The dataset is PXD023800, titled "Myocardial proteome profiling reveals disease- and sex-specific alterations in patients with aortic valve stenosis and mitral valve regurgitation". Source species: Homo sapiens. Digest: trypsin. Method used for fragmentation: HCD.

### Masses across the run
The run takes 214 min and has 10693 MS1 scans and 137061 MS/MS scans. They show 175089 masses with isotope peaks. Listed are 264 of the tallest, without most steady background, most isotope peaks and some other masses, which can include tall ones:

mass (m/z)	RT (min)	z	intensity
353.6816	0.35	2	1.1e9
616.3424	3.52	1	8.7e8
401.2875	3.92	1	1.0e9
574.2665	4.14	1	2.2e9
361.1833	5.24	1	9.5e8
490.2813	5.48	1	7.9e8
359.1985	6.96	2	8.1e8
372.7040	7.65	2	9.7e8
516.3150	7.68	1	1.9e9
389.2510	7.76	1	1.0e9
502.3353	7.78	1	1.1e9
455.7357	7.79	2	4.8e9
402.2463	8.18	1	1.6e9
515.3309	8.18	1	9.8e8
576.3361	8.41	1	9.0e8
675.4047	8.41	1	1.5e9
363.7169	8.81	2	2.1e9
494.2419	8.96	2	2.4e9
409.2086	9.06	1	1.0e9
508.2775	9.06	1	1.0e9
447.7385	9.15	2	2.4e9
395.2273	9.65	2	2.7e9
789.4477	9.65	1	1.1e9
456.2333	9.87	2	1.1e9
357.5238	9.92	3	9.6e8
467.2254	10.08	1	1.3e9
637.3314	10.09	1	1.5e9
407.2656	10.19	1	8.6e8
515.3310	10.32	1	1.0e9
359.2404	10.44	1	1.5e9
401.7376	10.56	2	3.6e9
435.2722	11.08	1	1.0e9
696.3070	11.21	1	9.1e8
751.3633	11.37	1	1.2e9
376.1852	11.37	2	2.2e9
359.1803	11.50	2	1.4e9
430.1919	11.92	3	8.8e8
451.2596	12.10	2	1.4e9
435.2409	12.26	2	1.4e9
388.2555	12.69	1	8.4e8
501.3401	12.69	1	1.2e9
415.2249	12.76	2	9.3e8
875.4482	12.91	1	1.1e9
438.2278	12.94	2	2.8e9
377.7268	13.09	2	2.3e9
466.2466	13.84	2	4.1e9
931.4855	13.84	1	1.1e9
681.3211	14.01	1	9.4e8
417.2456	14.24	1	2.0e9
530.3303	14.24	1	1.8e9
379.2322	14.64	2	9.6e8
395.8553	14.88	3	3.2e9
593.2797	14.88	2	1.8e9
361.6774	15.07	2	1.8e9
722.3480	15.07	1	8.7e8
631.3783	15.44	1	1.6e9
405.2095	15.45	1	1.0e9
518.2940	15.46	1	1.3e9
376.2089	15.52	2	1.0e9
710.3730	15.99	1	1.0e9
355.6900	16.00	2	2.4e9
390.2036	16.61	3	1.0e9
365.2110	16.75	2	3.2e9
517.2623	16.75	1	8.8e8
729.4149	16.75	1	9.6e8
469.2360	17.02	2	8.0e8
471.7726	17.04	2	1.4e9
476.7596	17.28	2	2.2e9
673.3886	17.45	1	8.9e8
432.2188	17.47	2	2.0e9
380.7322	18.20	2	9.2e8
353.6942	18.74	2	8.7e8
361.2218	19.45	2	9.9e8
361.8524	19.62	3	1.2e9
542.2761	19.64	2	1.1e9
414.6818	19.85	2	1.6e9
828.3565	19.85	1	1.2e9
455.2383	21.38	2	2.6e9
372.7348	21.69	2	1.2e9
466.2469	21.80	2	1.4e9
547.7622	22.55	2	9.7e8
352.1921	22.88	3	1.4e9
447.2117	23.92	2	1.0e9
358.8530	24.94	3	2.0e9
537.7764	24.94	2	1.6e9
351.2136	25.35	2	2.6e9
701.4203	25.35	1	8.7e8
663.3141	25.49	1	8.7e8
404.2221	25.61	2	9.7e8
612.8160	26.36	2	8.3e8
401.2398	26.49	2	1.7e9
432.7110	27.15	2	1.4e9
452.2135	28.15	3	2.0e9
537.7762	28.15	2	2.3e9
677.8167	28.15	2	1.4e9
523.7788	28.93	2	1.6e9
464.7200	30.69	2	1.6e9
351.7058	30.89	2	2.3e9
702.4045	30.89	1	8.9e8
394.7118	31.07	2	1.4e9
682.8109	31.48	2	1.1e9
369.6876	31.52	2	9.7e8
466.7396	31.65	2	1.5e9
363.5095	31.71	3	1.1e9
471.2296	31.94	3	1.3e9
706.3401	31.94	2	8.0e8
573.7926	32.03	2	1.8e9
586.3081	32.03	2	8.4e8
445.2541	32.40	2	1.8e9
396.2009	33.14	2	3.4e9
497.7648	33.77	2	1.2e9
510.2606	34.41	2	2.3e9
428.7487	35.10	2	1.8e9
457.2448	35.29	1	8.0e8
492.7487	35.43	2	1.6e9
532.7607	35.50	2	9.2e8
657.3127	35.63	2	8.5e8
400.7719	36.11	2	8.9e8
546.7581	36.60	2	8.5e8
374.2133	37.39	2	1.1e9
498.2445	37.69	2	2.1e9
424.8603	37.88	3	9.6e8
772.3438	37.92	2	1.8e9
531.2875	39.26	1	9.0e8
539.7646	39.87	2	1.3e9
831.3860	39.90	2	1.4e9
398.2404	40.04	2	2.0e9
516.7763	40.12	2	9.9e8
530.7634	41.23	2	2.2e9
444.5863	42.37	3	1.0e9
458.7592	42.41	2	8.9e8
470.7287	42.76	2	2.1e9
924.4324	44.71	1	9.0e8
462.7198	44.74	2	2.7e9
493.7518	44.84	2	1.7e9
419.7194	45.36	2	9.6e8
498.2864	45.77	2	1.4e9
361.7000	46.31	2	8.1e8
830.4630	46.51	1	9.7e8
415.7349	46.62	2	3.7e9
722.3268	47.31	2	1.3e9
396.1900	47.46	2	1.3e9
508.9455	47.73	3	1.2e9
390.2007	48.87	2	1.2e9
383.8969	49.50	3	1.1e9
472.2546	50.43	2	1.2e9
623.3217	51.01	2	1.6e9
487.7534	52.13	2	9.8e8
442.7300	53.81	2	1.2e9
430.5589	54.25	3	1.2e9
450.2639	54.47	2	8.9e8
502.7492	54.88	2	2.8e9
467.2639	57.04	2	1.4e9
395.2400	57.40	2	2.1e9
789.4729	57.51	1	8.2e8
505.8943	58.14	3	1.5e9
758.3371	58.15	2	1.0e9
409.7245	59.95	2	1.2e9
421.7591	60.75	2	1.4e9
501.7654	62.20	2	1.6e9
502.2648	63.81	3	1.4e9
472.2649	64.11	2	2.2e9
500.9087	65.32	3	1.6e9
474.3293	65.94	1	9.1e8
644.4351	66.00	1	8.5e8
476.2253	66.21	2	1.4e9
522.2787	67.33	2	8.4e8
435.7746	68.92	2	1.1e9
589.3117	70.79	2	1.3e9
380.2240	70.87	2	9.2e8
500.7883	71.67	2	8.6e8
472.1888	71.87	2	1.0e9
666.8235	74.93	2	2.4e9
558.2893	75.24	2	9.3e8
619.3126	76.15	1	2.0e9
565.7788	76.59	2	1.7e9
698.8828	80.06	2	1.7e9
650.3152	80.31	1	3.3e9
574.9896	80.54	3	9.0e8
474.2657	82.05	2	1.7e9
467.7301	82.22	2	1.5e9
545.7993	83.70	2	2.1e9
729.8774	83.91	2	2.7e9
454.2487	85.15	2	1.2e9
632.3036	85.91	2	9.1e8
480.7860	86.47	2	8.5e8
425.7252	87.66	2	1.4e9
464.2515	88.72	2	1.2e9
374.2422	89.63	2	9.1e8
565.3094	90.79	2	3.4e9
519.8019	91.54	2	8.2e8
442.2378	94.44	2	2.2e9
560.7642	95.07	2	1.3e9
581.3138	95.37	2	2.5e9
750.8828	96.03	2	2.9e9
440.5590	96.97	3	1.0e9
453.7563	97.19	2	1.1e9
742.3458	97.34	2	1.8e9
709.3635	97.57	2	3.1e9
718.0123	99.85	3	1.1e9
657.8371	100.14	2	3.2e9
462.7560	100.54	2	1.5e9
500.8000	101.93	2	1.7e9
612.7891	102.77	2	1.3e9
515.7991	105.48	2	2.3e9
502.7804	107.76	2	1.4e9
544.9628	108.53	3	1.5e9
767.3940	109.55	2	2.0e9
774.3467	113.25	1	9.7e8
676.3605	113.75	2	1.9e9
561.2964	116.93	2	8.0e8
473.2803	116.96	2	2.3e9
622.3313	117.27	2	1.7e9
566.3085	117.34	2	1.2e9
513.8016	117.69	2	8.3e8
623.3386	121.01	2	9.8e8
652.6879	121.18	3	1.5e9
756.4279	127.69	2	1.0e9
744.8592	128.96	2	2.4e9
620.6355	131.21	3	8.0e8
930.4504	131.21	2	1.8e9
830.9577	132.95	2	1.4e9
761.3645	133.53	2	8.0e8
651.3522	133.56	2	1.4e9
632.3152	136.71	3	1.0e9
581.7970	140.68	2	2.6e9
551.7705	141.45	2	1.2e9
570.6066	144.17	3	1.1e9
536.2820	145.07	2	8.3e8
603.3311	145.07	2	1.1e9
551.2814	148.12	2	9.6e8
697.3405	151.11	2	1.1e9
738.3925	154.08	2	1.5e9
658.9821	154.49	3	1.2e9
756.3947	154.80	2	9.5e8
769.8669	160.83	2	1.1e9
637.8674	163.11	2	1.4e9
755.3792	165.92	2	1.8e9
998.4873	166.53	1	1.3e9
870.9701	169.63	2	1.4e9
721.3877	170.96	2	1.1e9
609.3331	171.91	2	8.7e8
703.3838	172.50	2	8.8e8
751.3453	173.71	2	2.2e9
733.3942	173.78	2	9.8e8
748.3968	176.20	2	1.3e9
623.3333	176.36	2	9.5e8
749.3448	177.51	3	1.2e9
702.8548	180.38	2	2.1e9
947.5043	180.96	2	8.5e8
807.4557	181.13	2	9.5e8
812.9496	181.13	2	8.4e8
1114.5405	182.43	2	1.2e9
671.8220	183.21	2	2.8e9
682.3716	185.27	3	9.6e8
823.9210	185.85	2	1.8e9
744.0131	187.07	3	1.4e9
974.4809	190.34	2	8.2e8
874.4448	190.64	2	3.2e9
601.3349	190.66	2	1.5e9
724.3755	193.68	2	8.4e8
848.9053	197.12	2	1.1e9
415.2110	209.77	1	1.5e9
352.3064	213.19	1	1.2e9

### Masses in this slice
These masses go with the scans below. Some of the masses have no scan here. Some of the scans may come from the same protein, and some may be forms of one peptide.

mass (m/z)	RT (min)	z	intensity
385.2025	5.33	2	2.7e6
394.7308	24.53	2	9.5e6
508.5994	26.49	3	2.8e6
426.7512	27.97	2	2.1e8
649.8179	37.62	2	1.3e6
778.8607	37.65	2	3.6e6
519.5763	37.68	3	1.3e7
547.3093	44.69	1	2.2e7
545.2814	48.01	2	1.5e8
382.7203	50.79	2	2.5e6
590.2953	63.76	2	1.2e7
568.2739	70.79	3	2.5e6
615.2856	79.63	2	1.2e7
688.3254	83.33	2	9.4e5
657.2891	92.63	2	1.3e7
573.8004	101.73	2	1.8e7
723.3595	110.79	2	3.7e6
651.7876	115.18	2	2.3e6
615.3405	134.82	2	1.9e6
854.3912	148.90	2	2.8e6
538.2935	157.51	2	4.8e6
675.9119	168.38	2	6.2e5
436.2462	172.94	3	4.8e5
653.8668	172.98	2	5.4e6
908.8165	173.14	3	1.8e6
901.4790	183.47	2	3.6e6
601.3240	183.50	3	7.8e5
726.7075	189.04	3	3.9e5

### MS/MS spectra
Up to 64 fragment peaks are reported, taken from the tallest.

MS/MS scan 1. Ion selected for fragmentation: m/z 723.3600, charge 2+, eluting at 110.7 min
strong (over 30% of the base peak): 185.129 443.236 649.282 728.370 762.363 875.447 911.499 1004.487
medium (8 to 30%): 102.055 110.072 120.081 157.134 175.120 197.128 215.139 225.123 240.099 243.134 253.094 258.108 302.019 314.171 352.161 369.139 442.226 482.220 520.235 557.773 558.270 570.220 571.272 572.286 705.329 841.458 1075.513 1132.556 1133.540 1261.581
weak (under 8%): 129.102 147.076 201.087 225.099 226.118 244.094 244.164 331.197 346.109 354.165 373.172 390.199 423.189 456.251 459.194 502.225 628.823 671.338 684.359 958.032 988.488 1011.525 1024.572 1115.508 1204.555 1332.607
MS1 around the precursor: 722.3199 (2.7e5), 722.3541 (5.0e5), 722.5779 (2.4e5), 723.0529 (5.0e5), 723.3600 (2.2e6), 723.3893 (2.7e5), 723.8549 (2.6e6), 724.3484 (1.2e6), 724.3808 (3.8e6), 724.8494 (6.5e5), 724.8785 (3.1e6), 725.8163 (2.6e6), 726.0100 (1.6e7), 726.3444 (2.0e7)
Top hit: LEAAGESLEEEIR
Certainty: fair, 70%
Also possible: LEAAGELSEEEIR - speculative, 5%
Source protein: Zinc finger C2HC domain-containing protein 1C (ZC2HC1C, Q53FD0), if the peptide is right
Assignments (best match):
875.447 y7
1004.487 y8
1132.556 y10
558.270 y10-NH3++
215.139 a2
240.099 int AGE-H2O
258.108 int AGE
175.120 y1
102.055 immonium E
314.171 b3
243.134 b2
225.123 b2-H2O
442.226 b5
571.272 b6
557.773 y10-H2O++
Likely co-fragmented peptide: ELESM[Oxidation]IGIDPGNR (2+), giving y4 443.236, y7 728.370, y8 841.458, y9 988.488, y10 1075.513, y11 1204.555

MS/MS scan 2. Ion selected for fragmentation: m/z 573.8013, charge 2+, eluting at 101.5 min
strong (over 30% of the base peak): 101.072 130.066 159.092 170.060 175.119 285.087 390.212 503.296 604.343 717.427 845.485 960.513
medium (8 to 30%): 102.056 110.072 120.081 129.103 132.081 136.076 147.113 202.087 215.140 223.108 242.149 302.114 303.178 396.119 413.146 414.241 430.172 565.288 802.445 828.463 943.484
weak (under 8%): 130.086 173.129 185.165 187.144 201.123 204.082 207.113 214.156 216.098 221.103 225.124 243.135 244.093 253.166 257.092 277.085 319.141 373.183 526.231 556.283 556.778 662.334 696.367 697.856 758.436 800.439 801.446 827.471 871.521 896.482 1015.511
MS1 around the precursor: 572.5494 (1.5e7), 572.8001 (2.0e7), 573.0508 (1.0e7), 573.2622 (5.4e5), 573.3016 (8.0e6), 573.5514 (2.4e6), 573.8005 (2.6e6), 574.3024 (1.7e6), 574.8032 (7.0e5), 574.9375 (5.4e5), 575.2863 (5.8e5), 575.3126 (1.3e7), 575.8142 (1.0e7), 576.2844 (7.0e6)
Top hit: WDQLTLSQR
Certainty: firm, 99%
Source protein: Metalloproteinase inhibitor 3 (TIMP3, P35625)
Assignments:
159.092 immonium W
604.343 y5
845.485 y7
717.427 y6
960.513 y8
390.212 y3
503.296 y4
101.072 immonium Q
175.119 y1
430.172 b3
302.114 b2
828.463 y7-NH3
413.146 b3-NH3
414.241 y7-H2O++
215.140 int LT
303.178 y2
943.484 y8-NH3
242.149 int QL
565.288 prec-NH3++
373.183 y3-NH3
244.093 int DQ
173.129 int LS-CO
201.123 int LS
214.156 int QL-CO
526.231 b4-NH3
827.471 y7-H2O
187.144 int LT-CO
216.098 int SQ

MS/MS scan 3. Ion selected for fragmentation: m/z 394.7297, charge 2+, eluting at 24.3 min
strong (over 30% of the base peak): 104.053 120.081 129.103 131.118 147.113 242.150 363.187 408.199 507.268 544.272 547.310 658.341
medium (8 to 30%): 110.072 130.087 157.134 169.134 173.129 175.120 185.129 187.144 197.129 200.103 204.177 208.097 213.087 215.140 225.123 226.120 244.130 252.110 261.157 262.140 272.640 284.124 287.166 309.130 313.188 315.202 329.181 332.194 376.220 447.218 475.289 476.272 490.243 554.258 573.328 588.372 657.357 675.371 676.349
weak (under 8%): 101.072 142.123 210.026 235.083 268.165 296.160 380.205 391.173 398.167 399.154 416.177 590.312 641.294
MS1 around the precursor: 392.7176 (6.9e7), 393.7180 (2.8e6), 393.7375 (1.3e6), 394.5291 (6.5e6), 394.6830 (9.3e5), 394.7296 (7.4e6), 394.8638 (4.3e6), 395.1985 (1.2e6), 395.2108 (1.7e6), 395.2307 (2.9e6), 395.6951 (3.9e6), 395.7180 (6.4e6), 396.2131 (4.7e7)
Top hit: LQAITDK
Certainty: firm, 99%
Source protein: Palmdelphin (PALMD, Q9NP74)
Assignments:
547.310 y5
363.187 y3
658.341 y6-NH3
147.113 y1
129.103 y1-H2O
242.150 b2
675.371 y6
225.123 b2-NH3
262.140 y2
130.087 y1-NH3
476.272 y4
329.181 y6-H2O++
313.188 b3
657.357 y6-H2O
244.130 y2-H2O
101.072 immonium Q
296.160 b3-NH3

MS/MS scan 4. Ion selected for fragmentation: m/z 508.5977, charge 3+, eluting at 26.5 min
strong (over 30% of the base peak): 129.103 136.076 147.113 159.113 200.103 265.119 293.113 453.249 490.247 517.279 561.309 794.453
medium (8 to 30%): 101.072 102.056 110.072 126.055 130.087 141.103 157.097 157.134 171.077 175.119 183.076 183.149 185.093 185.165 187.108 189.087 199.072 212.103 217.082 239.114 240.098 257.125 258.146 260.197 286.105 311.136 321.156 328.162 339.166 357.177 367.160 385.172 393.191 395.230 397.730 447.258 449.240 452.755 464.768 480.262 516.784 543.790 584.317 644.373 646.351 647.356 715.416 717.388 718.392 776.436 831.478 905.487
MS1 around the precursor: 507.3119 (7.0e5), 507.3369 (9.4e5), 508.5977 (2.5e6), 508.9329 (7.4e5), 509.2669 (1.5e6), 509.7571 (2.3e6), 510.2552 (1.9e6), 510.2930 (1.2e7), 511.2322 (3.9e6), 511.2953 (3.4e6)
Top hit: ESSVAQQPLHTAQK
Certainty: good, 90%
Source protein: Glutamyl-tRNA(Gln) amidotransferase subunit B, mitochondrial (GATB, O75879)
Assignments:
794.453 y7
129.103 y1-H2O
561.309 y10++
147.113 y1
517.279 y9-NH3++
453.249 y8-NH3++
101.072 immonium Q
110.072 immonium H
452.755 y8-H2O++
905.487 y8-NH3
584.317 y5
397.730 y7++
199.072 b2-H2O
130.087 y1-NH3
447.258 y4
385.172 b4-H2O
189.087 a2
516.784 y9-H2O++
102.056 a1
286.105 b3-H2O
328.162 int AQQ
258.146 y2-NH3
776.436 y7-H2O
217.082 b2

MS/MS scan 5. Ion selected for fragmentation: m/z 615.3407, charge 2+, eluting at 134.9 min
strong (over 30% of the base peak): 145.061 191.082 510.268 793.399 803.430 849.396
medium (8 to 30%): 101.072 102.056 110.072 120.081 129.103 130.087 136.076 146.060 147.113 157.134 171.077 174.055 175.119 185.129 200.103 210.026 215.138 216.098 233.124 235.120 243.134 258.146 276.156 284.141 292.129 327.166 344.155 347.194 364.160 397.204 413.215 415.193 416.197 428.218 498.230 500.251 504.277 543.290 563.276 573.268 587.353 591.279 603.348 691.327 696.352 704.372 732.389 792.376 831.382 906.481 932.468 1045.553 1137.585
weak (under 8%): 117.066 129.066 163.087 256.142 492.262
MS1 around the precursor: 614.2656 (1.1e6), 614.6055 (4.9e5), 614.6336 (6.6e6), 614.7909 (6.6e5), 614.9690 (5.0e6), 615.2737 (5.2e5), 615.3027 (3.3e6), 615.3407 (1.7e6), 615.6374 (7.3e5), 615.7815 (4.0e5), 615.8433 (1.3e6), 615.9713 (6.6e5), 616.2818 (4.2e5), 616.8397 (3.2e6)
Top hit: LALEAEVSELR
Certainty: good, 90%
Source protein: Myosin-14 (MYH14, Q7Z406)
Assignments:
803.430 y7
932.468 y8
185.129 b2
1045.553 y9
732.389 y6
157.134 a2
102.056 immonium E
603.348 y5
175.119 y1
504.277 y4

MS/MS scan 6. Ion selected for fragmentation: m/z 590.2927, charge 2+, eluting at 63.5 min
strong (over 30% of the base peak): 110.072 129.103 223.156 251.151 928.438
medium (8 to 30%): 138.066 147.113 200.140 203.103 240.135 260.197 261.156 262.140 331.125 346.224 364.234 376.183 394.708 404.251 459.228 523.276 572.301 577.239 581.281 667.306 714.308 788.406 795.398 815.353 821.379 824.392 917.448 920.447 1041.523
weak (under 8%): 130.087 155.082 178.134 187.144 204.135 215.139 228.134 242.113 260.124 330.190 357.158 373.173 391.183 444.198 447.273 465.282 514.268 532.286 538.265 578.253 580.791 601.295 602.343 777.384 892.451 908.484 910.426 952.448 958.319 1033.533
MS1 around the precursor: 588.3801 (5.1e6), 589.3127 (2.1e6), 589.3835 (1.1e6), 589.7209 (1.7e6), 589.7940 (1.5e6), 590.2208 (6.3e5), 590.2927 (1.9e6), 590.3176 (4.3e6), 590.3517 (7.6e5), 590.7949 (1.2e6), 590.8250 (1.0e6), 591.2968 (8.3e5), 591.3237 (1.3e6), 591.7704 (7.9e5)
Top hit: unknown

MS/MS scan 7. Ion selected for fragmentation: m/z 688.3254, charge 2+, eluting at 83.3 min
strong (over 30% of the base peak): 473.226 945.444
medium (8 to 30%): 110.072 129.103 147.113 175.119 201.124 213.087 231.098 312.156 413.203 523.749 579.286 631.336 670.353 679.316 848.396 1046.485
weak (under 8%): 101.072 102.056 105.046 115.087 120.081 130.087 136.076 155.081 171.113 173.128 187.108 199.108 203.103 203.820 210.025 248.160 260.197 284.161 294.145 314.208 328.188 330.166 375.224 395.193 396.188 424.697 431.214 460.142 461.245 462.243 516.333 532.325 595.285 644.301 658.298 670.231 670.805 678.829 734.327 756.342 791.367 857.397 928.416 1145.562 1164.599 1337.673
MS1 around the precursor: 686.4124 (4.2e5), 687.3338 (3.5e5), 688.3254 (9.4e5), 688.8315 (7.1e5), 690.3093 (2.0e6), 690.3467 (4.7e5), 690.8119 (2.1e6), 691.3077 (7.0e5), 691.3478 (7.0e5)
Top hit: ETVTPGPN[Deamidated]FQER
Certainty: good, 95%
Source protein: Palmdelphin (PALMD, Q9NP74)
Assignments:
945.444 y8
473.226 y8++
201.124 int TV
312.156 b3-H2O
413.203 b4-H2O
175.119 y1
679.316 prec-H2O++
523.749 y9++
213.087 b2-H2O
848.396 y7
1046.485 y9
231.098 b2
579.286 y4
120.081 immonium F
791.367 y6
330.166 b3
396.188 y6++
173.128 int TV-CO
431.214 b4
424.697 y7++
101.072 immonium Q
1145.562 y10
171.113 int TP-CO
203.103 a2
155.081 int PG
102.056 a1
199.108 int TP
928.416 y8-NH3

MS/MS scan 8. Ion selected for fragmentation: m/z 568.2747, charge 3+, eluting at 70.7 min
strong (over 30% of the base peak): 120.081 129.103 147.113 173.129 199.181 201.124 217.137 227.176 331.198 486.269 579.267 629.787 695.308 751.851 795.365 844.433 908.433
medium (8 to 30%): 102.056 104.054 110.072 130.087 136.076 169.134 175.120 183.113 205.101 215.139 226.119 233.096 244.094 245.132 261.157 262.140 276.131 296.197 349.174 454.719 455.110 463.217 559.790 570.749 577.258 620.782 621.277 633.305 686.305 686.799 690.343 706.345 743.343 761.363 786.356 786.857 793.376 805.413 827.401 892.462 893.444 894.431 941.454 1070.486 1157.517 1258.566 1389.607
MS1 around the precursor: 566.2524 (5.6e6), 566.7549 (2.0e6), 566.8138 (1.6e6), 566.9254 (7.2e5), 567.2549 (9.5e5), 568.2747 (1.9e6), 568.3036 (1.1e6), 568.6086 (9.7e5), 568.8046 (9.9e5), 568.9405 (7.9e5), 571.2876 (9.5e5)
Top hit: LSIMTSENHLNNSDK
Certainty: firm, 99%
Source protein: Fermitin family homolog 2 (FERMT2, Q96AC1)
Assignments:
695.308 y12++
173.129 a2
629.787 y11++
201.124 b2
147.113 y1
129.103 y1-H2O
579.267 y10++
795.365 y14++
217.137 int IM-CO
751.851 y13++
686.799 y12-NH3++
296.197 b3-H2O
577.258 y5
690.343 y6
686.305 y12-H2O++
130.087 y1-NH3
1258.566 y11
827.401 y7
1157.517 y10
941.454 y8
104.054 immonium M
621.277 y11-NH3++
244.094 int EN
110.072 immonium H
245.132 int IM
102.056 immonium E
233.096 int MT
786.857 y14-NH3++
620.782 y11-H2O++
743.343 y13-NH3++
262.140 y2
786.356 y14-H2O++
463.217 y4
349.174 y3
1389.607 y12
205.101 int MT-CO
183.113 b2-H2O
1070.486 y9
570.749 y10-NH3++

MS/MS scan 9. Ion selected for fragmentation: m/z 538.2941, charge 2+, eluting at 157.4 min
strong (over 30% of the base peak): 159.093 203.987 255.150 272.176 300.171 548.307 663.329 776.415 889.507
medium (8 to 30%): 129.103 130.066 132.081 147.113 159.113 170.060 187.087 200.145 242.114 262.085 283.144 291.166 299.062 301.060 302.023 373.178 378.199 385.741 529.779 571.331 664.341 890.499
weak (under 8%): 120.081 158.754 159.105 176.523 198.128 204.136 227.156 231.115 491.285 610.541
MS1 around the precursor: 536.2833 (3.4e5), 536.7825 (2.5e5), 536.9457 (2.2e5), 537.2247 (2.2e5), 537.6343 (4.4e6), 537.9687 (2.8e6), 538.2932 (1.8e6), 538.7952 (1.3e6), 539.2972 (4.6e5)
Top hit: WLLDGISSGK
Certainty: firm, 99%
Source protein: Palmdelphin (PALMD, Q9NP74)
Assignments:
776.415 y8
272.176 a2
159.093 immonium W
663.329 y7
300.171 b2
889.507 y9
548.307 y6
378.199 y4
291.166 y3
529.779 prec-NH3++
147.113 y1
129.103 y1-H2O
204.136 y2
491.285 y5

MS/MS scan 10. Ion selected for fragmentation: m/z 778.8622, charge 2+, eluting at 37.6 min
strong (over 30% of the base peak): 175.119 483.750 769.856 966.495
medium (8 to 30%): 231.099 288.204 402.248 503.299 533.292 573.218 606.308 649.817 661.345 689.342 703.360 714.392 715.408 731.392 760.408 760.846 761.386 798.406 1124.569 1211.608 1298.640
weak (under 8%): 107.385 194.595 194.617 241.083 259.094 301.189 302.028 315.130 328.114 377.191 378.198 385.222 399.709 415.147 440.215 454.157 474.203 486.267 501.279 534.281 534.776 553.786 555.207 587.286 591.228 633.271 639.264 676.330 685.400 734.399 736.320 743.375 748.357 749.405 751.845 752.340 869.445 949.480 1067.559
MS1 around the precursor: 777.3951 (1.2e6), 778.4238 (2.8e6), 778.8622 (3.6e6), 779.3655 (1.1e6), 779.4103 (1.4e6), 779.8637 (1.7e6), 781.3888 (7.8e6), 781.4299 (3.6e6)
Top hit: EESSGTPAHQMNLR
Certainty: firm, 99%
Source protein: Fermitin family homolog 2 (FERMT2, Q96AC1)
Assignments:
966.495 y8
769.856 prec-H2O++
175.119 y1
483.750 y8++
649.817 y12++
798.406 y6
661.345 y5
1298.640 y12
533.292 y4
1124.569 y10
573.218 b6-H2O
288.204 y2
606.308 y11++
402.248 y3
231.099 a2
1211.608 y11
259.094 b2
869.445 y7
385.222 y3-NH3
534.281 y9++
1067.559 y9
553.786 y10-H2O++
591.228 b6
241.083 b2-H2O
328.114 b3-H2O
949.480 y8-NH3
415.147 b4-H2O

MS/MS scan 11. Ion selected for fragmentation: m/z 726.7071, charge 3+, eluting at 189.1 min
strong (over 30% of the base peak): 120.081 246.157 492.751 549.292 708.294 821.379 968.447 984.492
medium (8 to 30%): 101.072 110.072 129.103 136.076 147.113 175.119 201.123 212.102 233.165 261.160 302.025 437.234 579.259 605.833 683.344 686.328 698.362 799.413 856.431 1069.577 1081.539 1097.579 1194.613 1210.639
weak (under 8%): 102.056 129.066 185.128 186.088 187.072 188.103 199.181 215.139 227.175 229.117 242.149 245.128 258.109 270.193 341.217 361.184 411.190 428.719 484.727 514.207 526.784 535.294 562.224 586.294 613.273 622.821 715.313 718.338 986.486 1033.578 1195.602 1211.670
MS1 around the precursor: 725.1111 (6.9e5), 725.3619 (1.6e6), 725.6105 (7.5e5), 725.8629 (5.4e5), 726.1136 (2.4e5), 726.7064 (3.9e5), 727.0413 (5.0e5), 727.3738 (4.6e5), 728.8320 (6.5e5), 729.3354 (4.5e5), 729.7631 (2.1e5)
Top hit: no confident match

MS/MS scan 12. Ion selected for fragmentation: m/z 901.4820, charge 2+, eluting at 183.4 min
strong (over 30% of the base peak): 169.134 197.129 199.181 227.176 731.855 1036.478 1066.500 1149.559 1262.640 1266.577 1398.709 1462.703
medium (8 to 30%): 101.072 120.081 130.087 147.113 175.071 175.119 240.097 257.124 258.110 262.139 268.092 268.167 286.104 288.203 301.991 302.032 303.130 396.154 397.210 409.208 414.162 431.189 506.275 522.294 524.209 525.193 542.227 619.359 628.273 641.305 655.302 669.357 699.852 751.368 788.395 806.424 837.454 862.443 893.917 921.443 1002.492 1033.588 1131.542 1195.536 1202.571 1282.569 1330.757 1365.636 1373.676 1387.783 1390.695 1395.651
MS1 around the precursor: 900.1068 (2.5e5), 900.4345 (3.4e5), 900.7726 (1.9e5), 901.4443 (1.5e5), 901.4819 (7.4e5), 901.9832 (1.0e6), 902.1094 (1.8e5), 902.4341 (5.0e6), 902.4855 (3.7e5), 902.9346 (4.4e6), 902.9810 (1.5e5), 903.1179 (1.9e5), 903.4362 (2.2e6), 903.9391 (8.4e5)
Top hit: LLIPVAEGM[Oxidation]NEIW[Dioxidation]LR
Certainty: good, 90%
Source protein: Fermitin family homolog 2 (FERMT2, Q96AC1)
Assignments:
731.855 y12++
227.176 b2
1462.703 y12
1398.709 y12-CH4SO
1266.577 y10
199.181 a2
1066.500 y8
268.167 int PVA
699.852 y12-CH4SO++
1131.542 y9-CH4SO
397.210 int PVAE
1195.536 y9
175.119 y1
506.275 y3
619.359 y4
788.395 y13++
240.097 int AEG-H2O
862.443 y6
1365.636 y11
258.110 int AEG
288.203 y2

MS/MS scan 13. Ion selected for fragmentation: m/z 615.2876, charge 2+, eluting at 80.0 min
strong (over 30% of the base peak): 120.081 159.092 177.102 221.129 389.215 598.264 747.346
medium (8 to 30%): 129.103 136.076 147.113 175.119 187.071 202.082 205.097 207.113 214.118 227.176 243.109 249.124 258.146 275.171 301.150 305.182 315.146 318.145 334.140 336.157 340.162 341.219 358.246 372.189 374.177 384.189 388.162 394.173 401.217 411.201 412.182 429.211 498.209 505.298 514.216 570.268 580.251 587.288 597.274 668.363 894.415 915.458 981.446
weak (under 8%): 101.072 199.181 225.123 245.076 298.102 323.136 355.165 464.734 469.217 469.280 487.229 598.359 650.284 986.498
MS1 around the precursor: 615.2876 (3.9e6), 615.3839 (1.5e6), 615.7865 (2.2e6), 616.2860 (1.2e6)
Top hit: TFSFPC[Carbamidomethyl]QQSK
Certainty: good, 95%
Source protein: Hexokinase-1 (HK1, P19367)
Assignments:
120.081 immonium F
221.129 a2
747.346 y6
981.446 y8
249.124 b2
318.145 b3-H2O
374.177 y6++
147.113 y1
129.103 y1-H2O
336.157 b3
894.415 y7
101.072 immonium Q

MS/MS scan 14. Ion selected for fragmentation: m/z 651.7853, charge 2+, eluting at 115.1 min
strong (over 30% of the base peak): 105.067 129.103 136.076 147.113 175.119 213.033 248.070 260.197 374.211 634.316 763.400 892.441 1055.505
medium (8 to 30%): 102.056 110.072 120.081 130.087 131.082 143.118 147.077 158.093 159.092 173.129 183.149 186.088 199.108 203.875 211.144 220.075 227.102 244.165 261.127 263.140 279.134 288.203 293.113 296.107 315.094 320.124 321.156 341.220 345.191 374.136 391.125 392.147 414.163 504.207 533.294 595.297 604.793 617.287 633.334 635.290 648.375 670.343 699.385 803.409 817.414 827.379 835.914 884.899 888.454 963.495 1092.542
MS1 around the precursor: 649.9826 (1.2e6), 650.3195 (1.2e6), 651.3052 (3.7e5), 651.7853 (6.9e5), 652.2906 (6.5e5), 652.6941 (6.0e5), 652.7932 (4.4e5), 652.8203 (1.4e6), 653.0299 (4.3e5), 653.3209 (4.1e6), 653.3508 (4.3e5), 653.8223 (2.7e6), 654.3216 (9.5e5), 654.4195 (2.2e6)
Top hit: SC[Carbamidomethyl]YEDGW[Dioxidation]LIK
Certainty: good, 85%
Source protein: Glycine cleavage system H protein, mitochondrial (GCSH, P23434)
Assignments:
248.070 b2
1055.505 y8
136.076 immonium Y
892.441 y7
147.113 y1
763.400 y6
260.197 y2
129.103 y1-H2O
648.375 y5
220.075 a2
130.087 y1-NH3
102.056 immonium E
504.207 int DGW[Dioxidation]L
391.125 int DGW[Dioxidation]
159.092 immonium W

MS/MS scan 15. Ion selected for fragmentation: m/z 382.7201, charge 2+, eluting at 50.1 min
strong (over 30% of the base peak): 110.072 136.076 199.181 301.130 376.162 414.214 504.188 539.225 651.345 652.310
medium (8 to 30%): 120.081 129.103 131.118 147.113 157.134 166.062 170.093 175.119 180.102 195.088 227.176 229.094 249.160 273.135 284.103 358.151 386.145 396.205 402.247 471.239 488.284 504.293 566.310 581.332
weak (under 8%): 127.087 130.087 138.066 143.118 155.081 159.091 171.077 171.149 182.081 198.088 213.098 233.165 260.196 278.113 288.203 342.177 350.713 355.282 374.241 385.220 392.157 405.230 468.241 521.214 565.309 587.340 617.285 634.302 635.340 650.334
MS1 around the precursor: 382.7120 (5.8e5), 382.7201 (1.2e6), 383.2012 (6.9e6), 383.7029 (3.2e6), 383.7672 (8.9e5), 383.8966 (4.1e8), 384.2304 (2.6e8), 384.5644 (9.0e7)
Top hit: AKPGTYK
Certainty: good, 90%
Source protein: BOS complex subunit NOMO1 (NOMO1, Q15155) (or a close relative)
Assignments:
136.076 immonium Y
129.103 y1-H2O
147.113 y1
130.087 y1-NH3
565.309 y5
468.241 y4

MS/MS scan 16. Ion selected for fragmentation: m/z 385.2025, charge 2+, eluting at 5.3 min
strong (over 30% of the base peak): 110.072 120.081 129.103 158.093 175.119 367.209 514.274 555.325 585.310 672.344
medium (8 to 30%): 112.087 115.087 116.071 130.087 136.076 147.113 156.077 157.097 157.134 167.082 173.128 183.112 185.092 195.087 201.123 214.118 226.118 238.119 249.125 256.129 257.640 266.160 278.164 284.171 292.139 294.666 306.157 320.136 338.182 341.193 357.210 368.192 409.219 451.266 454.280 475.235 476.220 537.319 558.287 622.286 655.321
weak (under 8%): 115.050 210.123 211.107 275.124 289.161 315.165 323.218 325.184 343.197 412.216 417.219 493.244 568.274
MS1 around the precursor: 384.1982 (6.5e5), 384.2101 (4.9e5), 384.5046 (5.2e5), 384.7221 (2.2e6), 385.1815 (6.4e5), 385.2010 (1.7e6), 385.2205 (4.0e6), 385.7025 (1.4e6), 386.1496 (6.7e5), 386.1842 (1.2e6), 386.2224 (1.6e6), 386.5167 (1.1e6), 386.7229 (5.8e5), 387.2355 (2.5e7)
Top hit: PSAPQGGR
Certainty: firm, 99%
Source protein: Ras-related protein Rab-14 (RAB14, P61106)
Assignments:
175.119 y1
672.344 y7
514.274 y5
158.093 y1-NH3
585.310 y6
167.082 b2-H2O
238.119 b3-H2O
157.097 a2
249.125 y5-NH3++
185.092 b2
112.087 immonium R-NH3
257.640 y5++
256.129 b3
655.321 y7-NH3
289.161 y3
417.219 y4

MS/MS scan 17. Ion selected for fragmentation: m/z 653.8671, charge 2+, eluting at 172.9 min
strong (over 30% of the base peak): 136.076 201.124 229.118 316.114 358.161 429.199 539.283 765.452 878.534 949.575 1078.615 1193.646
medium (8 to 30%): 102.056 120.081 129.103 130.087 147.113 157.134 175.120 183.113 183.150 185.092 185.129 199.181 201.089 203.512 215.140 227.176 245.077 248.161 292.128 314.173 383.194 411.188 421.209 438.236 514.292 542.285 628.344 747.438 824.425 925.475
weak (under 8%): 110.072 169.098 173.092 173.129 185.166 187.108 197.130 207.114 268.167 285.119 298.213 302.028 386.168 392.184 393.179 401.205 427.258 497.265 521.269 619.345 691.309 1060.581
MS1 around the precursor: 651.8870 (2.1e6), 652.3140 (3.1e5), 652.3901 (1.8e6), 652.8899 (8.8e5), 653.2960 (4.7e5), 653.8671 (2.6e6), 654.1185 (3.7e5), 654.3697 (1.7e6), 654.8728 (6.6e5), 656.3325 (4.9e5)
Top hit: IDEAILITW[Trp->Kynurenin]TK
Certainty: good, 90%
Source protein: Hexokinase-1 (HK1, P19367)
Assignments:
765.452 y6
229.118 b2
201.124 a2
539.283 y4
429.199 b4
316.114 int DEA
878.534 y7
358.161 b3
1193.646 y10
949.575 y8
1078.615 y9
542.285 b5
248.161 y2
245.077 int DE
227.176 int IL
201.089 int EA
438.236 y3
199.181 int IL-CO
147.113 y1
129.103 y1-H2O
292.128 int TW[Trp->Kynurenin]
421.209 y3-NH3
411.188 b4-H2O
102.056 immonium E
130.087 y1-NH3
747.438 y6-H2O
514.292 a5
314.173 int EAI
185.129 int AI
157.134 int AI-CO
215.140 int IT
427.258 int EAIL
401.205 a4
393.179 int TW[Trp->Kynurenin]T
298.213 int AIL
521.269 y4-H2O
173.092 int EA-CO
197.130 int IT-H2O

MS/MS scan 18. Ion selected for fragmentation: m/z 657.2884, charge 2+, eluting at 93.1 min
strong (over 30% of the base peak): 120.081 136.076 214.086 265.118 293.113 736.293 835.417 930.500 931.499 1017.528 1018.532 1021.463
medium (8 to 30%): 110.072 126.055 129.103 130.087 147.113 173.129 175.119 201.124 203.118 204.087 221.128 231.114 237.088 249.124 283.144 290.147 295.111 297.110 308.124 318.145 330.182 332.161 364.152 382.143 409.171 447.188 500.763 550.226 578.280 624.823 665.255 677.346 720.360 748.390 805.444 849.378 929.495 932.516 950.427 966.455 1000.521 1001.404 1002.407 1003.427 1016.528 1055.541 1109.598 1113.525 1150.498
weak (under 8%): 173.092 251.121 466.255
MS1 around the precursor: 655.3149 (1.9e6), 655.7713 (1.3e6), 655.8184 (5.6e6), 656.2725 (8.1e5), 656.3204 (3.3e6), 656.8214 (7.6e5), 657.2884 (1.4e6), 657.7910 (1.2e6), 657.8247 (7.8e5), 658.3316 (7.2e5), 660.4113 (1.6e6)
Top hit: YEATIADMEDR
Certainty: firm, 99%
Source protein: Myosin-14 (MYH14, Q7Z406)
Assignments:
136.076 immonium Y
1021.463 y9
736.293 y6
293.113 b2
265.118 a2
950.427 y8
849.378 y7
175.119 y1
665.255 y5
550.226 y4
578.280 b5
447.188 b4-H2O
364.152 b3
290.147 y2
1150.498 y10

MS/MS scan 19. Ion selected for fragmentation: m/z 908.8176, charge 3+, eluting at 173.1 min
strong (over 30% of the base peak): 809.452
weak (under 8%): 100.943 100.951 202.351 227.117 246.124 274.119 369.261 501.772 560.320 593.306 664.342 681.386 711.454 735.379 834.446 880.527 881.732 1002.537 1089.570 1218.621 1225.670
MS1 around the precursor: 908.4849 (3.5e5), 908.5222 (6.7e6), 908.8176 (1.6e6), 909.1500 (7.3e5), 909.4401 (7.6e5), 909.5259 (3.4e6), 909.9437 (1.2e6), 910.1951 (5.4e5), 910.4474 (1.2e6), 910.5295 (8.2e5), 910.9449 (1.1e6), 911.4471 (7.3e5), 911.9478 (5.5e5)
Top hit: no peptide assigned

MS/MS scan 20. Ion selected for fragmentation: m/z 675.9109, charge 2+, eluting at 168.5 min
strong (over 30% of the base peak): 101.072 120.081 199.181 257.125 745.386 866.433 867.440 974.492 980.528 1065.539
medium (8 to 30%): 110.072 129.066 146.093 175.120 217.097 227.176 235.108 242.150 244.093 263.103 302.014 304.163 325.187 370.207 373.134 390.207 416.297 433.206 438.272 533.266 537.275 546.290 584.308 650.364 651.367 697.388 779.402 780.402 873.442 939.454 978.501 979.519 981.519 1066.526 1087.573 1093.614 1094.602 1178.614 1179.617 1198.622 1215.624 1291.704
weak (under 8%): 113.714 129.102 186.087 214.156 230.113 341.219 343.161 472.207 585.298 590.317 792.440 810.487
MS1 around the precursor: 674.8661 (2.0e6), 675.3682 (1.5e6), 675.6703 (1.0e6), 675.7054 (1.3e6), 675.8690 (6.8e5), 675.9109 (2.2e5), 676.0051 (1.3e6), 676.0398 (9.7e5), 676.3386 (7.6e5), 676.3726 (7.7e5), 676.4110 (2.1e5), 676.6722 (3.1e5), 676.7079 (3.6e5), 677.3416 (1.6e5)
Top hit: no reliable match
Part of the spectrum fits: AGQLLSELFTNR (2+), giving b2 129.066, y1 175.120, b3 257.125, b4 370.207, y3 390.207, y4 537.275, y5 650.364, y6 779.402, y7 866.433, y8 979.519

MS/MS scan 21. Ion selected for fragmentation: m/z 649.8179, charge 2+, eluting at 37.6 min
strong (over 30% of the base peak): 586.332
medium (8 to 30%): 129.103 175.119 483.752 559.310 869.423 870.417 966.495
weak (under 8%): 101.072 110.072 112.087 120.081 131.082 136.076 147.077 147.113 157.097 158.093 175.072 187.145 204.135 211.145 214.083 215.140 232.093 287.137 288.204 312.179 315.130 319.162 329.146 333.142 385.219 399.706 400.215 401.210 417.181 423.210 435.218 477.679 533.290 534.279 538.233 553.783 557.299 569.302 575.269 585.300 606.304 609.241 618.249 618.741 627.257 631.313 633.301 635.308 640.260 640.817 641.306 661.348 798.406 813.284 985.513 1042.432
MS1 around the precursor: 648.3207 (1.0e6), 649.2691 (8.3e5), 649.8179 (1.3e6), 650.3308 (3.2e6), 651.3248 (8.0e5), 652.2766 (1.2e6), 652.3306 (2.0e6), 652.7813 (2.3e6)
Against scan 10, this peptide measures about 258.09 Da lighter. The peaks in common include scan 10's y2, y4, y5, y6, y8, y8++, y9++ and y11++. Moved by the same mass: that scan's b6 to 333.142 (b4 here).
Top hit: SSGTPAHQMNLR
Certainty: firm, 99%
Source protein: Fermitin family homolog 2 (FERMT2, Q96AC1)
Assignments:
966.495 y8
483.752 y8++
175.119 y1
640.817 prec-H2O++
399.706 y6++
798.406 y6
661.348 y5
641.306 prec-NH3++
175.072 b2
333.142 b4
214.083 b3-H2O
110.072 immonium H
553.783 y10-H2O++
606.304 y11++
534.279 y9++
533.290 y4
315.130 b4-H2O
232.093 b3
147.077 a2
101.072 immonium Q
385.219 y3-NH3
112.087 immonium R-NH3
288.204 y2
158.093 y1-NH3

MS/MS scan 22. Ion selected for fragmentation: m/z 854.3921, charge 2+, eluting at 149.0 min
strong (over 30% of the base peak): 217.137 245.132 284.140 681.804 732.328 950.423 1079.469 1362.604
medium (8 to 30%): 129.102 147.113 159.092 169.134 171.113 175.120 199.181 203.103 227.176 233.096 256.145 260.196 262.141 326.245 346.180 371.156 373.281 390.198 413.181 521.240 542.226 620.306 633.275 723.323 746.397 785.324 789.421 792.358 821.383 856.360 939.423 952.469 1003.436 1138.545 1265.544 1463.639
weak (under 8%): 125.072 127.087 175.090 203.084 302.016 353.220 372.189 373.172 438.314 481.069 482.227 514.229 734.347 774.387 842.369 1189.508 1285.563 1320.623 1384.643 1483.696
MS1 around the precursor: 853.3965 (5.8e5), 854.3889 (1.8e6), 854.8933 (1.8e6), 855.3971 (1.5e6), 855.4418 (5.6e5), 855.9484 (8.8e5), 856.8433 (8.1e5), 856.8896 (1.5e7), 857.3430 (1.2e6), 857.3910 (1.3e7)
Top hit: LMTPWEESNVMQDK
Certainty: firm, 99%
Source protein: Palmdelphin (PALMD, Q9NP74)
Assignments:
681.804 y11++
1362.604 y11
245.132 b2
1079.469 y9
217.137 a2
732.328 y12++
284.140 int PW
950.423 y8
1265.544 y10
521.240 y4
346.180 b3
723.323 y12-H2O++
821.383 y7
256.145 int PW-CO
262.141 y2
159.092 immonium W
147.113 y1
390.198 y3
413.181 int PWE
542.226 int PWEE
129.102 y1-H2O
1463.639 y12
620.306 y5
233.096 int MT
633.275 y10++
373.172 y3-NH3
734.347 y6
514.229 int TPWE
372.189 y3-H2O
Likely co-fragmented peptide: AMDSDWFAENYM[Oxidation]GR (2+), giving y1 175.120, b2 203.084, y6 785.324, y7 856.360, y8 1003.436, y9 1189.508

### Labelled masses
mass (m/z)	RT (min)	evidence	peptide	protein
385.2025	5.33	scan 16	PSAPQGGR	RAB14
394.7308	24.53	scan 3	LQAITDK	PALMD
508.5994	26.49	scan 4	ESSVAQQPLHTAQK	GATB
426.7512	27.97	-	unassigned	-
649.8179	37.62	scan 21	SSGTPAHQMNLR	FERMT2
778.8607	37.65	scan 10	EESSGTPAHQMNLR	FERMT2
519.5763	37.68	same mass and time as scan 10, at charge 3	EESSGTPAHQMNLR	FERMT2
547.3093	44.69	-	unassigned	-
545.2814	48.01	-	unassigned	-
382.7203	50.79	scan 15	AKPGTYK	NOMO1 (or a close relative)
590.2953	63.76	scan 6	unassigned	-
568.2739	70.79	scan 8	LSIMTSENHLNNSDK	FERMT2
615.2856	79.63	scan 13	TFSFPC[Carbamidomethyl]QQSK	HK1
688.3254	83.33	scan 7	ETVTPGPN[Deamidated]FQER	PALMD
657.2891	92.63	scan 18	YEATIADMEDR	MYH14
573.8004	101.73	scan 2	WDQLTLSQR	TIMP3
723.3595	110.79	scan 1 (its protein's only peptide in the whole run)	LEAAGESLEEEIR (uncertain)	ZC2HC1C, if the peptide is right (rests on one peptide)
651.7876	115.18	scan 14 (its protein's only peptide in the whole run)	SC[Carbamidomethyl]YEDGW[Dioxidation]LIK	GCSH (rests on one peptide)
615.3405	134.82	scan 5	LALEAEVSELR	MYH14
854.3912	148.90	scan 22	LMTPWEESNVMQDK	PALMD
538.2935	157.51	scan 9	WLLDGISSGK	PALMD
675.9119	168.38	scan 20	unassigned	-
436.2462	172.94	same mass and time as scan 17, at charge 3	IDEAILITW[Trp->Kynurenin]TK	HK1
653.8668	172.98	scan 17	IDEAILITW[Trp->Kynurenin]TK	HK1
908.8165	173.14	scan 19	unassigned	-
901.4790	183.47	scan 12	LLIPVAEGM[Oxidation]NEIW[Dioxidation]LR	FERMT2
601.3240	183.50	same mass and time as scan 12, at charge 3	LLIPVAEGM[Oxidation]NEIW[Dioxidation]LR	FERMT2
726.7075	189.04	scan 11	unassigned	-

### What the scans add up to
- Scans 3, 7, 9 and 22: 4 peptides of Palmdelphin (PALMD, Q9NP74). These scans cover residues 11-17, 50-59, 275-286 and 347-360 of its 551 residues.
- Scans 5 and 18: 2 peptides of Myosin-14 (MYH14, Q7Z406). These scans cover residues 1049-1059 and 1244-1254 of its 1995 residues.
- Scans 8, 10, 12 and 21: 4 peptides of Fermitin family homolog 2 (FERMT2, Q96AC1). These scans cover residues 327-341, 411-424 and 443-457 of its 680 residues.
- Scans 13 and 17: 2 peptides of Hexokinase-1 (HK1, P19367). These scans cover residues 153-173 of its 917 residues.